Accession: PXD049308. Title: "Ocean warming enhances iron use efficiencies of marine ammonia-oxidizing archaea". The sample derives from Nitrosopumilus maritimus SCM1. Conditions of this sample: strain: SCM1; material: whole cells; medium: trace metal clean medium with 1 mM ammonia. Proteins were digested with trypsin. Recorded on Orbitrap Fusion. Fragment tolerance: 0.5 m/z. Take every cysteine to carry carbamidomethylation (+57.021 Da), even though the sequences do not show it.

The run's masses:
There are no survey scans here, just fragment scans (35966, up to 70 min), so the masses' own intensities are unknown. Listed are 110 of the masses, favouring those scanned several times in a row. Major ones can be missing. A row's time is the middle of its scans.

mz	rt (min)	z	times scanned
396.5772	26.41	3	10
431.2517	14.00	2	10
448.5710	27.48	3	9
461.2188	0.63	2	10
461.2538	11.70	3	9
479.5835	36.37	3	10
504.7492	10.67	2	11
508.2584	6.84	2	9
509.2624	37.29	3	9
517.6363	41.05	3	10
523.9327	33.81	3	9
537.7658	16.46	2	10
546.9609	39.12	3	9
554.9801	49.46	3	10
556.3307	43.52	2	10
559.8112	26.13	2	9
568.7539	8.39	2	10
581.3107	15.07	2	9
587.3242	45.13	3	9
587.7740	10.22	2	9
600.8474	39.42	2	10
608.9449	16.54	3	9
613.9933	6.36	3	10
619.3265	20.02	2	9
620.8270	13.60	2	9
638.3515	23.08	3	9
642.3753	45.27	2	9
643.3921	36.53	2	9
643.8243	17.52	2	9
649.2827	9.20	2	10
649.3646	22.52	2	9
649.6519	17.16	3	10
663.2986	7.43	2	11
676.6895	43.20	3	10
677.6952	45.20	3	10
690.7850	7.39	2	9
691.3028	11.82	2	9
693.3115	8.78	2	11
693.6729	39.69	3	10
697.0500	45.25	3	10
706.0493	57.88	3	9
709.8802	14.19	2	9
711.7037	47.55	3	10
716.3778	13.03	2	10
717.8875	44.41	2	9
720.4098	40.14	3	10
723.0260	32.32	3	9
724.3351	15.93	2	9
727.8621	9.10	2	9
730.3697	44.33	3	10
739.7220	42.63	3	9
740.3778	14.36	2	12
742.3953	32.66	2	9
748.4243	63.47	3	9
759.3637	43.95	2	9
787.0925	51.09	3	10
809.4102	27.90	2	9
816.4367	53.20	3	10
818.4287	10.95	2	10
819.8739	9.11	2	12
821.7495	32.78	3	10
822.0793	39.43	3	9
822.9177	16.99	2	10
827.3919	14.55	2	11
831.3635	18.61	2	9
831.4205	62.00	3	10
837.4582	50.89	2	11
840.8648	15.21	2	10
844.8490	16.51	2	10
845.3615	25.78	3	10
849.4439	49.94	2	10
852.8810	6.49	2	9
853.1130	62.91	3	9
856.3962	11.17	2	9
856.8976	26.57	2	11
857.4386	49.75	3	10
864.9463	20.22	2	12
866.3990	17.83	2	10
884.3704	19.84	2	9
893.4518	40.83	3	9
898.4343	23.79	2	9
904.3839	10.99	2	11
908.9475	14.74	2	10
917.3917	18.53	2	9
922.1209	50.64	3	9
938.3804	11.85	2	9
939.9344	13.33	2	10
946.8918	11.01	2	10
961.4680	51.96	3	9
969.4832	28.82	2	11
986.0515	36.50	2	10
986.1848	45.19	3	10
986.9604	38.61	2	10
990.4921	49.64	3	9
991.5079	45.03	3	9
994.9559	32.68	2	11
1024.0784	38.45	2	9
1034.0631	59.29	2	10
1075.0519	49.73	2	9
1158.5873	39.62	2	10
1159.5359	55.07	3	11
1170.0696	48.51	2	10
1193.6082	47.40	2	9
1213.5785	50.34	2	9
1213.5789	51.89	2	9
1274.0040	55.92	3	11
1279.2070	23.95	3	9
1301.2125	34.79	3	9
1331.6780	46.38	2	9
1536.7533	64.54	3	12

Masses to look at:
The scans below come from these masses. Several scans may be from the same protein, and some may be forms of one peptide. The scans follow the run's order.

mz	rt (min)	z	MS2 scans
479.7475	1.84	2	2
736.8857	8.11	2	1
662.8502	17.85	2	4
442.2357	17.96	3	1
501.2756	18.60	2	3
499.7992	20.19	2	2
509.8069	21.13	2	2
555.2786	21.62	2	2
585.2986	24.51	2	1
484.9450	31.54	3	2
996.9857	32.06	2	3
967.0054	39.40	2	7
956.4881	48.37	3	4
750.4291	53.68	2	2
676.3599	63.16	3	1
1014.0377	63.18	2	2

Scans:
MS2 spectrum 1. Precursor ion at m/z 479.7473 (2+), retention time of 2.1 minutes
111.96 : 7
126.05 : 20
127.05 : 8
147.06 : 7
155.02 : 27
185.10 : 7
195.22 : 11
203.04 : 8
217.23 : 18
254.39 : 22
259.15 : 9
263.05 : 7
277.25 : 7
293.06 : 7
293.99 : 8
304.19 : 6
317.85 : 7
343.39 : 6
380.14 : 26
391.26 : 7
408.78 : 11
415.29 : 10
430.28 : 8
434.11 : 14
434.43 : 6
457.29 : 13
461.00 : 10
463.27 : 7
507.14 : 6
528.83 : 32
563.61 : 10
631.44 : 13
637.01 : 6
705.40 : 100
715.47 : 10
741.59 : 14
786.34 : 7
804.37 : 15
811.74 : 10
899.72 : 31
Peptide call: GPVAAEASEK
Probability: 99%
Close rivals: -
What each peak is: 705.40 -> y7 | 155.02 -> b2 | 254.39 -> b3 | 804.37 -> y8 | 434.11 -> y4 | 259.15 -> y2-NH3 | 147.06 -> y1 | 786.34 -> y8-H2O | 317.85 -> y6++ | 507.14 -> b6-H2O

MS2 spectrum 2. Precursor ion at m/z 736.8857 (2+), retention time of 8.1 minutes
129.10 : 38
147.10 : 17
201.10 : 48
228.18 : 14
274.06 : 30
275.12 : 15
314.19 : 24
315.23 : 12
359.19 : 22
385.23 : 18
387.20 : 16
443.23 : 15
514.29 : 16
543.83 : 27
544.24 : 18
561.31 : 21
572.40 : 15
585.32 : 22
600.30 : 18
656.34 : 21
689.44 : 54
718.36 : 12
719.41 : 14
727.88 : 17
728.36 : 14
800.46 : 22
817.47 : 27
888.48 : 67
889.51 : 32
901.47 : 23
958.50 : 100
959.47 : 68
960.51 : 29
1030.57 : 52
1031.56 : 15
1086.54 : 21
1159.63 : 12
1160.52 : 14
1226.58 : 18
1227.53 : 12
Peptide call: GTDIKGPVAAEASEK
Probability: 90%
Close rivals: -
What each peak is: 958.50 -> y10 | 959.47 -> y10 iso1 | 129.10 -> y1-H2O | 274.06 -> b3 | 543.83 -> y11++ | 901.47 -> y9 | 359.19 -> a4 | 1086.54 -> y11 | 600.30 -> y12++ | 727.88 -> precursor-H2O++ | 147.10 -> y1 | 387.20 -> b4 | 572.40 -> b6

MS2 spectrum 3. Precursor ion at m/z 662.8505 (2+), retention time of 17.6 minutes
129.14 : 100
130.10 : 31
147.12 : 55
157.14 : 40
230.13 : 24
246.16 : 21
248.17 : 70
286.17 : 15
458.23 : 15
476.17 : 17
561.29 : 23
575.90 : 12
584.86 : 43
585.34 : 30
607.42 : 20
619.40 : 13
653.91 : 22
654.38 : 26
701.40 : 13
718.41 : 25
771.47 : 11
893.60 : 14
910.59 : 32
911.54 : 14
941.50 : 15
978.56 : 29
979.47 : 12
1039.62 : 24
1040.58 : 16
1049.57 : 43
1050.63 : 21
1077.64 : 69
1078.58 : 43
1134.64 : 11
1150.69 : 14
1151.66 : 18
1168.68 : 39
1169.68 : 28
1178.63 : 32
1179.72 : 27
Peptide call: GVEEFRPYVTK
Probability: 99%
Close rivals: -
What each peak is: 129.14 -> a2 | 248.17 -> y2 | 1077.64 -> b9 | 147.12 -> y1 | 584.86 -> y9++ | 1078.58 -> b9 iso1 | 157.14 -> b2 | 1168.68 -> y9 | 910.59 -> y7 | 1178.63 -> b10 | 978.56 -> b8 | 1169.68 -> y9 iso1 | 1179.72 -> b10 iso1 | 718.41 -> b6 | 1039.62 -> y8 | 230.13 -> y2-H2O | 653.91 -> precursor-H2O++ | 607.42 -> y5 | 1151.66 -> y9-NH3 | 1040.58 -> y8 iso1 | 286.17 -> b3 | 893.60 -> y7-NH3 | 1150.69 -> y9-H2O or a10 | 911.54 -> y7 iso1 | 701.40 -> b6-NH3 | 575.90 -> y9-H2O++ | 979.47 -> b8 iso1

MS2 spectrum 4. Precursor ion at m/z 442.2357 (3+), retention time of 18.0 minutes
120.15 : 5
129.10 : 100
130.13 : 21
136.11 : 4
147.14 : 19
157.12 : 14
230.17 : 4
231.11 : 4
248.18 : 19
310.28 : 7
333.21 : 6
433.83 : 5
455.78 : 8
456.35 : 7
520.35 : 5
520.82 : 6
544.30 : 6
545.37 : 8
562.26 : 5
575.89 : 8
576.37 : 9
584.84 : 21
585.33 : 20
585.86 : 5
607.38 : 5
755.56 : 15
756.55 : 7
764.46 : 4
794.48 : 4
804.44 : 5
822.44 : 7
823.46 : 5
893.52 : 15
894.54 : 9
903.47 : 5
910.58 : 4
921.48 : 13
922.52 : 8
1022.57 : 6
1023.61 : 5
The same neutral mass as scan 3, at another charge and at about the same time. Recurring here: scan 3's b2, y1, y2, y5, y7 and y9++.
Peptide call: GVEEFRPYVTK
Probability: 99%
Close rivals: -
What each peak is: 129.10 -> a2 or y1-H2O | 584.84 -> y9++ | 248.18 -> y2 | 147.14 -> y1 | 893.52 -> y7-NH3 | 157.12 -> b2 | 894.54 -> y7-NH3 iso1 | 455.78 -> y7++ | 575.89 -> y9-H2O++ | 544.30 -> b5-H2O | 1022.57 -> y8-NH3 | 520.35 -> y8++ | 120.15 -> immonium F | 562.26 -> b5 | 607.38 -> y5 | 1023.61 -> y8-NH3 iso1 | 231.11 -> y2-NH3 | 230.17 -> y2-H2O | 136.11 -> immonium Y | 910.58 -> y7

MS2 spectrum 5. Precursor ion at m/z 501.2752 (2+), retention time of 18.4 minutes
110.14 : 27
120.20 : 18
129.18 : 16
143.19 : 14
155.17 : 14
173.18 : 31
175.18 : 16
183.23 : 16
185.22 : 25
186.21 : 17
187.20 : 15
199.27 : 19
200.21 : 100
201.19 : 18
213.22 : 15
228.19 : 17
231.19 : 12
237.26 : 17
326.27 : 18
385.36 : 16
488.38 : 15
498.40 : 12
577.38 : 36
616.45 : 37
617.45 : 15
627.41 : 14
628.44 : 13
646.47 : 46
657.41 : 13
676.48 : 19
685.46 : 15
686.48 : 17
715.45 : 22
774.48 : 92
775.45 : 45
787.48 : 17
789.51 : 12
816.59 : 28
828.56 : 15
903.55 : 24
Peptide call: NIFEIHTK
Probability: 99%
Close rivals: -
What each peak is: 200.21 -> a2 | 774.48 -> y6 | 775.45 -> y6 iso1 | 110.14 -> immonium H | 120.20 -> immonium F | 228.19 -> b2 | 385.36 -> y3 | 129.18 -> y1-H2O | 627.41 -> y5 | 498.40 -> y4 | 231.19 -> y2-NH3

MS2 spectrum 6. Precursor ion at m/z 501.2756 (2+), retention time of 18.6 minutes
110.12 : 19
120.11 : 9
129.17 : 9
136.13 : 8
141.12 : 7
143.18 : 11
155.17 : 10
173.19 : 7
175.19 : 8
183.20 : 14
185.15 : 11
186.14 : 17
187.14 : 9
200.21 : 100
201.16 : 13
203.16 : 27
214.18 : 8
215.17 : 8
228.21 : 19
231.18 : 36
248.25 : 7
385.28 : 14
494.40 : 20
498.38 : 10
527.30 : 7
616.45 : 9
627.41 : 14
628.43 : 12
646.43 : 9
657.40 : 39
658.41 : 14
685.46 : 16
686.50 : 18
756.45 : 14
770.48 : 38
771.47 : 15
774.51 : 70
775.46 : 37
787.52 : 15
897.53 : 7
The same precursor as scan 5 and at about the same time. The peaks in common include that scan's b2, y3, y4, y5 and y6.
Peptide call: NIFEIHTK
Probability: 99%
Close rivals: -
What each peak is: 200.21 -> a2 | 774.51 -> y6 | 775.46 -> y6 iso1 | 231.18 -> y2-NH3 | 110.12 -> immonium H | 228.21 -> b2 | 627.41 -> y5 | 756.45 -> y6-H2O | 385.28 -> y3 | 498.38 -> y4 | 129.17 -> y1-H2O | 120.11 -> immonium F | 248.25 -> y2

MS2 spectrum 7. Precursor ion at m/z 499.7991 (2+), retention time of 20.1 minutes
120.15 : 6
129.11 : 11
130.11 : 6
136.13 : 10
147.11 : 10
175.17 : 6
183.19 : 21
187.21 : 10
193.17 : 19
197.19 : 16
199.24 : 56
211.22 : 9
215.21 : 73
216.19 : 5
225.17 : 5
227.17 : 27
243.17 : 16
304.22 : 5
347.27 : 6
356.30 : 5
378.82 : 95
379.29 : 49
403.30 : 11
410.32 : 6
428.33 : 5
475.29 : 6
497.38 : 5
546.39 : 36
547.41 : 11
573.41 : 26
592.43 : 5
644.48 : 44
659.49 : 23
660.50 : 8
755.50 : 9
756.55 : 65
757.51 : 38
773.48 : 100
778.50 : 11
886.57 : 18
Peptide call: EIPLAQSIK
Probability: 99%
Close rivals: -
What each peak is: 378.82 -> y7++ | 215.21 -> a2 | 756.55 -> y7 | 757.51 -> y7 iso1 | 546.39 -> y5 | 659.49 -> y6 | 243.17 -> b2 | 547.41 -> y5 iso1 | 129.11 -> y1-H2O | 147.11 -> y1 | 660.50 -> y6 iso1 | 347.27 -> y3 | 475.29 -> y4 | 225.17 -> b2-H2O

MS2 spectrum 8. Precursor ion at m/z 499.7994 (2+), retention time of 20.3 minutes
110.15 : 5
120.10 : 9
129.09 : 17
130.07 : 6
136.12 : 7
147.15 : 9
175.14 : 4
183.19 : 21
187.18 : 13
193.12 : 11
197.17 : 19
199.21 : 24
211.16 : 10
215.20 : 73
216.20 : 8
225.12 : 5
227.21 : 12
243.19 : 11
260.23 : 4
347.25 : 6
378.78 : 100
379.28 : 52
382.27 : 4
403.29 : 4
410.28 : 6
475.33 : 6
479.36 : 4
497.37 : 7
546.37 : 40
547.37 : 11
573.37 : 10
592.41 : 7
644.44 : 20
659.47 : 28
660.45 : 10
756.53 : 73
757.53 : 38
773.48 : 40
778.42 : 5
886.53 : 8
The same precursor as scan 7 and at about the same time. Recurring here: that scan's b2, y1, y3, y4, y5, y6, y7 and y7++.
Peptide call: EIPLAQSIK
Probability: 99%
Close rivals: -
What each peak is: 378.78 -> y7++ | 756.53 -> y7 | 215.20 -> a2 | 546.37 -> y5 | 757.53 -> y7 iso1 | 659.47 -> y6 | 129.09 -> y1-H2O | 547.37 -> y5 iso1 | 243.19 -> b2 | 660.45 -> y6 iso1 | 147.15 -> y1 | 347.25 -> y3 | 475.33 -> y4 | 225.12 -> b2-H2O | 260.23 -> y2

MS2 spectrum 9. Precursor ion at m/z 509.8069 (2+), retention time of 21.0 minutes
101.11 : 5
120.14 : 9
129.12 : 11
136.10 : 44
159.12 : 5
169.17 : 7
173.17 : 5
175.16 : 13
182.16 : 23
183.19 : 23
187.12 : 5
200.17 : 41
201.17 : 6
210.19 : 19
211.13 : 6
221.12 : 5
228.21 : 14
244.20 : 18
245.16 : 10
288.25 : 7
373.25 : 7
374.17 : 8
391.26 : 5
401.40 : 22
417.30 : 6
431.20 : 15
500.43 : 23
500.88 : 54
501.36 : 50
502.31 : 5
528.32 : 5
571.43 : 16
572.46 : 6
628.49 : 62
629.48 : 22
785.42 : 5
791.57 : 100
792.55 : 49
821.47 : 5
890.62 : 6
Peptide call: QVYGAVIIR
Probability: 99%
Close rivals: -
What each peak is: 791.57 -> y7 | 628.49 -> y6 | 500.88 -> precursor-H2O++ | 792.55 -> y7 iso1 | 136.10 -> immonium Y | 200.17 -> a2 | 500.43 -> y4 | 401.40 -> y3 | 629.48 -> y6 iso1 | 210.19 -> b2-H2O | 571.43 -> y5 | 431.20 -> b4-NH3 | 228.21 -> b2 | 175.16 -> y1 | 374.17 -> b3-NH3 | 373.25 -> b3-H2O | 288.25 -> y2 | 572.46 -> y5 iso1 | 890.62 -> y8 | 391.26 -> b3 | 101.11 -> a1

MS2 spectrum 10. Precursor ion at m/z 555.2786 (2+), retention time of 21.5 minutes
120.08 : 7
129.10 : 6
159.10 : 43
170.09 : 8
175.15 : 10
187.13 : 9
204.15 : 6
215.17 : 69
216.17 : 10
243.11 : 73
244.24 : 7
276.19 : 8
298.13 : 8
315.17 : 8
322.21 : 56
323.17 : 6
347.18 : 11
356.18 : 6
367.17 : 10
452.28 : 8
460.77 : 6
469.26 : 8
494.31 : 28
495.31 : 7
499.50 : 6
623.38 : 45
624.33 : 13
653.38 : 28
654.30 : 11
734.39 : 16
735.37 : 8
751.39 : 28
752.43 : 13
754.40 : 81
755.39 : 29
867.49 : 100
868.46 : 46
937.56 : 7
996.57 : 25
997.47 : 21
Peptide call: IEITSEDFR
Probability: 99%
Close rivals: -
What each peak is: 867.49 -> y7 | 754.40 -> y6 | 243.11 -> b2 | 215.17 -> a2 | 322.21 -> y2 | 868.46 -> y7 iso1 | 755.39 -> y6 iso1 | 653.38 -> y5 | 996.57 -> y8 | 654.30 -> y5 iso1 | 175.15 -> y1 | 120.08 -> immonium F | 356.18 -> b3

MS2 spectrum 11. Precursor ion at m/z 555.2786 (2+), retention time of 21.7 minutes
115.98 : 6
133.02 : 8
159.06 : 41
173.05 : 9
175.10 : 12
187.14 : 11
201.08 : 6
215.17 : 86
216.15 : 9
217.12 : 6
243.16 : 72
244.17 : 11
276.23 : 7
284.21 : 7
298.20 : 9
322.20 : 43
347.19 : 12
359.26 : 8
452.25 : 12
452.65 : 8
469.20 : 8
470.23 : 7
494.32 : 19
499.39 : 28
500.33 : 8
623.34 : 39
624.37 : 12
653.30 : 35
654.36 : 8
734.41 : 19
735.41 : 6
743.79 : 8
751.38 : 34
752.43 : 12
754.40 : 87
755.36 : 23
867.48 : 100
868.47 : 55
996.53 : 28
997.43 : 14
Same precursor as scan 10 and at about the same time. Shared peaks include scan 10's b2, y1, y2, y5, y6, y7 and y8.
Peptide call: IEITSEDFR
Probability: 99%
Close rivals: -
What each peak is: 867.48 -> y7 | 754.40 -> y6 | 215.17 -> a2 | 243.16 -> b2 | 868.47 -> y7 iso1 | 322.20 -> y2 | 653.30 -> y5 | 996.53 -> y8 | 755.36 -> y6 iso1 | 997.43 -> y8 iso1 | 175.10 -> y1 | 654.36 -> y5 iso1

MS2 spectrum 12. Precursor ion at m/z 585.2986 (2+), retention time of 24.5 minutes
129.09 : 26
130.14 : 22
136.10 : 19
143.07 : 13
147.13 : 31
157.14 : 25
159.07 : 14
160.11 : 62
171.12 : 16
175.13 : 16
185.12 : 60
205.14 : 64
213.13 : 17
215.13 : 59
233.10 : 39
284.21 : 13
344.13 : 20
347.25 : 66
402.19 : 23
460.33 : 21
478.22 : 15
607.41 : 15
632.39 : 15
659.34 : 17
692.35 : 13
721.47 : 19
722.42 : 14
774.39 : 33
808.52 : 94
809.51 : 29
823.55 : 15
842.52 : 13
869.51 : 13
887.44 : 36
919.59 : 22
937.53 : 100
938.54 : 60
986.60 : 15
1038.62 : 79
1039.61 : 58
Peptide call: MTESNFISIK
Probability: 99%
Close rivals: -
What each peak is: 937.53 -> y8 | 808.52 -> y7 | 1038.62 -> y9 | 347.25 -> y3 | 205.14 -> a2 | 938.54 -> y8 iso1 | 215.13 -> b2-H2O | 1039.61 -> y9 iso1 | 233.10 -> b2 | 147.13 -> y1 | 809.51 -> y7 iso1 | 129.09 -> y1-H2O | 919.59 -> y8-H2O | 460.33 -> y4 | 344.13 -> b3-H2O | 721.47 -> y6 | 607.41 -> y5 | 692.35 -> b6-H2O

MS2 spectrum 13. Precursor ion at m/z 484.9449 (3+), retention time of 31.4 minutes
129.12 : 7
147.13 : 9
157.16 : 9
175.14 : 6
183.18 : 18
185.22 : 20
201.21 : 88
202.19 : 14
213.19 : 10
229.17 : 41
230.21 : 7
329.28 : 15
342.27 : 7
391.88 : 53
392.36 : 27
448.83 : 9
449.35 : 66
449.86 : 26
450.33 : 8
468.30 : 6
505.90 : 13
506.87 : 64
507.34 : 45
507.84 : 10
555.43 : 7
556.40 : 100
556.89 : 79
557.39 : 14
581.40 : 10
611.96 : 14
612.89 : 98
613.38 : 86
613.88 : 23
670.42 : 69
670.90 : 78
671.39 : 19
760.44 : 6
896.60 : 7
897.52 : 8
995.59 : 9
Peptide call: LDIVDDALLRPGR
Probability: 99%
Close rivals: -
What each peak is: 556.40 -> b5 or y10++ | 612.89 -> y11++ | 201.21 -> a2 | 670.42 -> y12++ | 449.35 -> y8++ | 506.87 -> y9++ | 391.88 -> y7++ | 229.17 -> b2 | 329.28 -> y3 | 581.40 -> y5-NH3 | 995.59 -> y9-NH3 | 157.16 -> y1-H2O | 897.52 -> y8 | 342.27 -> b3 | 175.14 -> y1 | 468.30 -> y4-NH3

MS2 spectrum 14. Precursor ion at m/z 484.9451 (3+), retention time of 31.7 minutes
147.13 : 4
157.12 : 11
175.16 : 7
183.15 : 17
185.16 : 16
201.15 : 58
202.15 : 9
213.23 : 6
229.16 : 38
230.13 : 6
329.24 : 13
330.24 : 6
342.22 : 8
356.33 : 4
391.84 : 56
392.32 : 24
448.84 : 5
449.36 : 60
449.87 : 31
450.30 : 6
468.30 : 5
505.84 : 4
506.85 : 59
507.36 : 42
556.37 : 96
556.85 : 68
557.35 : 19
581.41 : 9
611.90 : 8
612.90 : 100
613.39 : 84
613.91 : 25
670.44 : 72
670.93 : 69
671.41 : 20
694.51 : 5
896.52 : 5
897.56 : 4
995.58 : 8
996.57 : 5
The same precursor as scan 13 and at about the same time. Shared peaks include scan 13's b3, y1, y3, y7++, y8++, y9++, y11++ and y12++.
Peptide call: LDIVDDALLRPGR
Probability: 99%
Close rivals: -
What each peak is: 612.90 -> y11++ | 556.37 -> b5 or y10++ | 670.44 -> y12++ | 449.36 -> y8++ | 506.85 -> y9++ | 201.15 -> a2 | 391.84 -> y7++ | 229.16 -> b2 | 329.24 -> y3 | 157.12 -> y1-H2O | 581.41 -> y5-NH3 | 995.58 -> y9-NH3 | 342.22 -> b3 | 175.16 -> y1 | 694.51 -> y6-NH3 | 996.57 -> y9-NH3 iso1 | 468.30 -> y4-NH3 | 356.33 -> y6++

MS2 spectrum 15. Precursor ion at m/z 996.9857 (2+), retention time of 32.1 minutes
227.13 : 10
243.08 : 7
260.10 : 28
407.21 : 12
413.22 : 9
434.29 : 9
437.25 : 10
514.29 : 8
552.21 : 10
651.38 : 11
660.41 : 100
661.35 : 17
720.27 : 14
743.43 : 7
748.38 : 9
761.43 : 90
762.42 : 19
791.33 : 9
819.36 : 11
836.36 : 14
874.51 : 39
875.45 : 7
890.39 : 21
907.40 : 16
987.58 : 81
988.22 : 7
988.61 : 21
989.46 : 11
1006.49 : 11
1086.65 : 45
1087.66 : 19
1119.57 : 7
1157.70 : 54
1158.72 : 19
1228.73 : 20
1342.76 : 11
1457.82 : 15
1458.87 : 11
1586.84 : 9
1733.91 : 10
Peptide call: VCFEDNAAVLITPEGETK
Probability: 99%
Close rivals: -
What each peak is: 660.41 -> y6 | 761.43 -> y7 | 987.58 -> y9 | 1157.70 -> y11 | 1086.65 -> y10 | 874.51 -> y8 | 260.10 -> b2 | 890.39 -> b8-NH3 | 1228.73 -> y12 | 1158.72 -> y11 iso1 | 1087.66 -> y10 iso1 | 762.42 -> y7 iso1 | 661.35 -> y6 iso1 | 907.40 -> b8 | 1457.82 -> y14 | 836.36 -> b7 | 407.21 -> b3 | 1458.87 -> y14 iso1 | 1006.49 -> b9 | 1342.76 -> y13 | 651.38 -> b5 | 819.36 -> b7-NH3 | 1733.91 -> y16 | 434.29 -> y4 | 748.38 -> b6-NH3 | 1586.84 -> y15 | 988.22 -> precursor-H2O++ | 875.45 -> y8 iso1 | 243.08 -> b2-NH3 | 1119.57 -> b10 | 743.43 -> y7-H2O

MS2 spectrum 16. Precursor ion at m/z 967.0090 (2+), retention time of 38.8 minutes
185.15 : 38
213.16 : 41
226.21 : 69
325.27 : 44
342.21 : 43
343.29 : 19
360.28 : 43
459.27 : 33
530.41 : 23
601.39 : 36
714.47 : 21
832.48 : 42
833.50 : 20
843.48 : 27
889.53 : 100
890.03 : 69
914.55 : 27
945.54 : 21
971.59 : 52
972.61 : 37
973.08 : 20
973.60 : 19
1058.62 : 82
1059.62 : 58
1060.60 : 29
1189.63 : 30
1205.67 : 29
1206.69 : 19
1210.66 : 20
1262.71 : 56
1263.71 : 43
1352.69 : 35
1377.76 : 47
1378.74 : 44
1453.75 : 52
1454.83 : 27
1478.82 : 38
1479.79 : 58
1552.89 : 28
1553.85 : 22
Peptide call: LVELTDGFSGAEIAAVANR
Probability: 99%
Close rivals: -
What each peak is: 1058.62 -> y11 | 1059.62 -> y11 iso1 | 1262.71 -> y13 | 971.59 -> y10 | 1377.76 -> y14 | 1378.74 -> y14 iso1 | 342.21 -> b3 or y3-H2O | 1263.71 -> y13 iso1 | 360.28 -> y3 | 213.16 -> b2 | 1478.82 -> y15 | 185.15 -> a2 | 972.61 -> y10 iso1 | 601.39 -> y6 | 459.27 -> y4 | 1205.67 -> y12 | 914.55 -> y9 | 843.48 -> y8 | 530.41 -> y5 | 945.54 -> b9-NH3 | 714.47 -> y7 | 1206.69 -> y12 iso1

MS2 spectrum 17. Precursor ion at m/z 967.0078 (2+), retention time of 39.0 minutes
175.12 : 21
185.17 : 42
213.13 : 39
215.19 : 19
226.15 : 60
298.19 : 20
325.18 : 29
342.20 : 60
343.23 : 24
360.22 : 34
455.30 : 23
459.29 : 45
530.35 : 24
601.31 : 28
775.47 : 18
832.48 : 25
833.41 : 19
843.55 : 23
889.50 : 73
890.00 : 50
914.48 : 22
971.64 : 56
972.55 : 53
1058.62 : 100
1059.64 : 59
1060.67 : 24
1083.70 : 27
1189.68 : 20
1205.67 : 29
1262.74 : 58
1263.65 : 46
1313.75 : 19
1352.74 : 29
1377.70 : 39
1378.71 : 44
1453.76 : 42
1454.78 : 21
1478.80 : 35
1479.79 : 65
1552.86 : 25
Same precursor as scan 16 and at about the same time. The peaks in common include scan 16's y8, y9, y10, y11, y12, y13, y14 and y15.
Peptide call: LVELTDGFSGAEIAAVANR
Probability: 99%
Close rivals: -
What each peak is: 1058.62 -> y11 | 342.20 -> b3 | 1059.64 -> y11 iso1 | 1262.74 -> y13 | 971.64 -> y10 | 1263.65 -> y13 iso1 | 459.29 -> y4 | 185.17 -> a2 | 1377.70 -> y14 | 213.13 -> b2 | 1478.80 -> y15 | 360.22 -> y3 | 1205.67 -> y12 | 325.18 -> b3-NH3 | 601.31 -> y6 | 530.35 -> y5 | 455.30 -> b4 | 843.55 -> y8 | 914.48 -> y9 | 175.12 -> y1

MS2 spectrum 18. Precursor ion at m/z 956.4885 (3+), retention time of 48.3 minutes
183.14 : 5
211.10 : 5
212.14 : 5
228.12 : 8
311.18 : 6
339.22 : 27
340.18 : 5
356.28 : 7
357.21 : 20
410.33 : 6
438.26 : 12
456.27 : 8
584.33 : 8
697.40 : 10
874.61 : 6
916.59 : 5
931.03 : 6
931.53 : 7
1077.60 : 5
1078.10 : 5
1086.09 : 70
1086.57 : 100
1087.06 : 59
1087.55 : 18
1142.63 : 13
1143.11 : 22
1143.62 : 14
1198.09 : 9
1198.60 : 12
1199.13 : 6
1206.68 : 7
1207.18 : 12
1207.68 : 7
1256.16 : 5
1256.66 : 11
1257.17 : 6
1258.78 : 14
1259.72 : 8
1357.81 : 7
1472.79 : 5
Peptide call: EVQVQIPNVSWDDVGGLDELKEELR
Probability: 90%
Close rivals: -
What each peak is: 1086.09 -> y19++ | 339.22 -> b3-H2O | 357.21 -> b3 | 1258.78 -> y11 | 1142.63 -> y20++ | 438.26 -> b4-H2O | 697.40 -> b6 | 1198.09 -> y21-NH3++ or y21-H2O++ | 1259.72 -> y11 iso1 | 456.27 -> b4 | 584.33 -> b5 | 1357.81 -> y12 | 1206.68 -> y21++ | 931.03 -> y16++ | 1256.16 -> y22++ | 916.59 -> y7 | 211.10 -> b2-H2O | 1472.79 -> y13

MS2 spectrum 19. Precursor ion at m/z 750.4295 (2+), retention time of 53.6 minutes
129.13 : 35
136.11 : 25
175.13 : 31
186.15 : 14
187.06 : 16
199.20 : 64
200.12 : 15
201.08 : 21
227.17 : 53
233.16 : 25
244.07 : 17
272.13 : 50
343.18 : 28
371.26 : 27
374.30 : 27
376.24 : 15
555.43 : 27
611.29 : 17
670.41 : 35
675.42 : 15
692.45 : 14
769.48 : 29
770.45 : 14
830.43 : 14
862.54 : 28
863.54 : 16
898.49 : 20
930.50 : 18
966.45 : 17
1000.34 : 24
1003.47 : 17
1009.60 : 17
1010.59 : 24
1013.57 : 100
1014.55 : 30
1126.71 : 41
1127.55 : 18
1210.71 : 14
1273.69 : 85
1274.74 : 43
Peptide call: IIFLDEVDALVPR
Probability: 99%
Close rivals: -
What each peak is: 1013.57 -> y9 | 1273.69 -> y11 | 199.20 -> a2 | 227.17 -> b2 | 272.13 -> y2 | 1274.74 -> y11 iso1 | 1126.71 -> y10 | 670.41 -> y6 | 175.13 -> y1 | 1014.55 -> y9 iso1 | 769.48 -> y7 | 555.43 -> y5 | 371.26 -> y3 | 374.30 -> b3 | 898.49 -> y8 | 1127.55 -> y10 iso1 | 376.24 -> y7-H2O++ | 830.43 -> b7 | 770.45 -> y7 iso1 | 1210.71 -> b11-H2O

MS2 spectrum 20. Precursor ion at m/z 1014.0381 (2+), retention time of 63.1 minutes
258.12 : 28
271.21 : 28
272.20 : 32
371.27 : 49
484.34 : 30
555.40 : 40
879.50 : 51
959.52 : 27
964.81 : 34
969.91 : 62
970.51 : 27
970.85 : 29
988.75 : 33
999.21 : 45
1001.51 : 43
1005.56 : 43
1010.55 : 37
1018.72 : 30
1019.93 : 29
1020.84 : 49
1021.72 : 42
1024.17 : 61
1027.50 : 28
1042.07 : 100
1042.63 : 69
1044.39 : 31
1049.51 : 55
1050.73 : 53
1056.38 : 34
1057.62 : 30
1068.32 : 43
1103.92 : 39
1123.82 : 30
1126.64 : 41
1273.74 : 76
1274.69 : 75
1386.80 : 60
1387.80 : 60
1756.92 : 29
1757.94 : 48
Against scan 19, the neutral mass is about 527.22 Da heavier. The peaks in common include scan 19's y2, y3, y5, y10 and y11.
Peptide call: QAAPCIIFLDEVDALVPR
Probability: 90%
Close rivals: -
What each peak is: 1273.74 -> y11 | 1274.69 -> y11 iso1 | 1387.80 -> y12 iso1 | 1386.80 -> y12 | 371.27 -> y3 | 1126.64 -> y10 | 555.40 -> y5 | 272.20 -> y2 | 484.34 -> y4 | 1756.92 -> y15 | 271.21 -> b3

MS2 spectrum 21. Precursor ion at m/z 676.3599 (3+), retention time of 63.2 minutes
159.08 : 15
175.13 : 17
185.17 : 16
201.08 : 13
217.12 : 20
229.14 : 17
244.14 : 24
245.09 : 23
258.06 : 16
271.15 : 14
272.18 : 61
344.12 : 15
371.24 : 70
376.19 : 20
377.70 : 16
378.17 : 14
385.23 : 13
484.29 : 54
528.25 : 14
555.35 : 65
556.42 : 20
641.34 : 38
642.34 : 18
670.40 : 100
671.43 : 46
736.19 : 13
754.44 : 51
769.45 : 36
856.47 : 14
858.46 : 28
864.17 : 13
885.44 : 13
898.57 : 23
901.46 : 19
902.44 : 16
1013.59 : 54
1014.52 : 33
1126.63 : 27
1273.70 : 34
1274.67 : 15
Same neutral mass as scan 20, at another charge and at about the same time. The peaks in common include that scan's b3, y2, y3, y4, y5, y10 and y11.
Peptide call: QAAPCIIFLDEVDALVPR
Probability: 99%
Close rivals: -
What each peak is: 670.40 -> y6 | 371.24 -> y3 | 555.35 -> y5 | 272.18 -> y2 | 1013.59 -> y9 | 484.29 -> y4 | 754.44 -> b7 | 671.43 -> y6 iso1 | 641.34 -> b6 | 769.45 -> y7 | 1273.70 -> y11 | 1126.63 -> y10 | 898.57 -> y8 | 556.42 -> y5 iso1 | 901.46 -> b8 | 642.34 -> b6 iso1 | 175.13 -> y1 | 377.70 -> b7++ | 1274.67 -> y11 iso1 | 271.15 -> b3 | 528.25 -> b5 | 385.23 -> y7++

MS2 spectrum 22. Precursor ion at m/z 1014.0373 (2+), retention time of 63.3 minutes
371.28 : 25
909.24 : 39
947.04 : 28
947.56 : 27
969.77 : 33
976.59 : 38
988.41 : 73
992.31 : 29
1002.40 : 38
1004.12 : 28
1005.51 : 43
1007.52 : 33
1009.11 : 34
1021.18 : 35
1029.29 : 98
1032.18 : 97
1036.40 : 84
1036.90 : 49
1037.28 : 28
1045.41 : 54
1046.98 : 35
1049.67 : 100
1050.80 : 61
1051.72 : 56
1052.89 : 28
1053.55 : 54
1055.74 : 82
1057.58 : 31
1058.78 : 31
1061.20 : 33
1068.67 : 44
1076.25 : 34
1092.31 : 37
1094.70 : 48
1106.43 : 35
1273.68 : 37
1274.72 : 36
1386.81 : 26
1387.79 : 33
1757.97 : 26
Same precursor as scan 20 and at about the same time. Recurring here: scan 20's y3, y11 and y12.
Peptide call: QAAPCIIFLDEVDALVPR
Probability: 60%
Close rivals: -
What each peak is: 1273.68 -> y11 | 1274.72 -> y11 iso1 | 1386.81 -> y12 | 371.28 -> y3

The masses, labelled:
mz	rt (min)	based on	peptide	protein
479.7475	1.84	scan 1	GPVAAEASEK	rpl14
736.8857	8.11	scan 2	GTDIKGPVAAEASEK	rpl14
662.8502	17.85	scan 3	GVEEFRPYVTK	rpl14
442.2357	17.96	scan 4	GVEEFRPYVTK	rpl14
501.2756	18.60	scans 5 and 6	NIFEIHTK	AAA family ATPase, CDC48 subfamily (A9A502)
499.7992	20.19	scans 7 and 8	EIPLAQSIK	AAA family ATPase, CDC48 subfamily (A9A502)
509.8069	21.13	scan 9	QVYGAVIIR	rpl14
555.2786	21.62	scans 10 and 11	IEITSEDFR	AAA family ATPase, CDC48 subfamily (A9A502)
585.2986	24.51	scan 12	MTESNFISIK	AAA family ATPase, CDC48 subfamily (A9A502)
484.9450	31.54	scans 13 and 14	LDIVDDALLRPGR	AAA family ATPase, CDC48 subfamily (A9A502)
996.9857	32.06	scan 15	VCFEDNAAVLITPEGETK	rpl14
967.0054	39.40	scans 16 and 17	LVELTDGFSGAEIAAVANR	AAA family ATPase, CDC48 subfamily (A9A502)
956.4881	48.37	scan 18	EVQVQIPNVSWDDVGGLDELKEELR	AAA family ATPase, CDC48 subfamily (A9A502)
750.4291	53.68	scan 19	IIFLDEVDALVPR	AAA family ATPase, CDC48 subfamily (A9A502)
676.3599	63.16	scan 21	QAAPCIIFLDEVDALVPR	AAA family ATPase, CDC48 subfamily (A9A502)
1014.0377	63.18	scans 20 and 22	QAAPCIIFLDEVDALVPR	AAA family ATPase, CDC48 subfamily (A9A502)

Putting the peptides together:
- Scans 1, 2, 3, 4, 9 and 15: 5 peptides of Large ribosomal subunit protein uL14 (rpl14, A9A5I5). These scans cover residues 8-18, 75-83 and 96-128 of its 140 residues.
- Scans 5, 6, 7, 8, 10, 11, 12, 13, 14, 16, 17, 18, 19, 20 and 21: 9 peptides of AAA family ATPase, CDC48 subfamily (Nmar_0011, A9A502). These scans cover residues 418-426, 439-463, 507-516, 541-558, 598-610, 627-634, 647-665 and 705-713 of its 713 residues. Scan 22 may belong here too.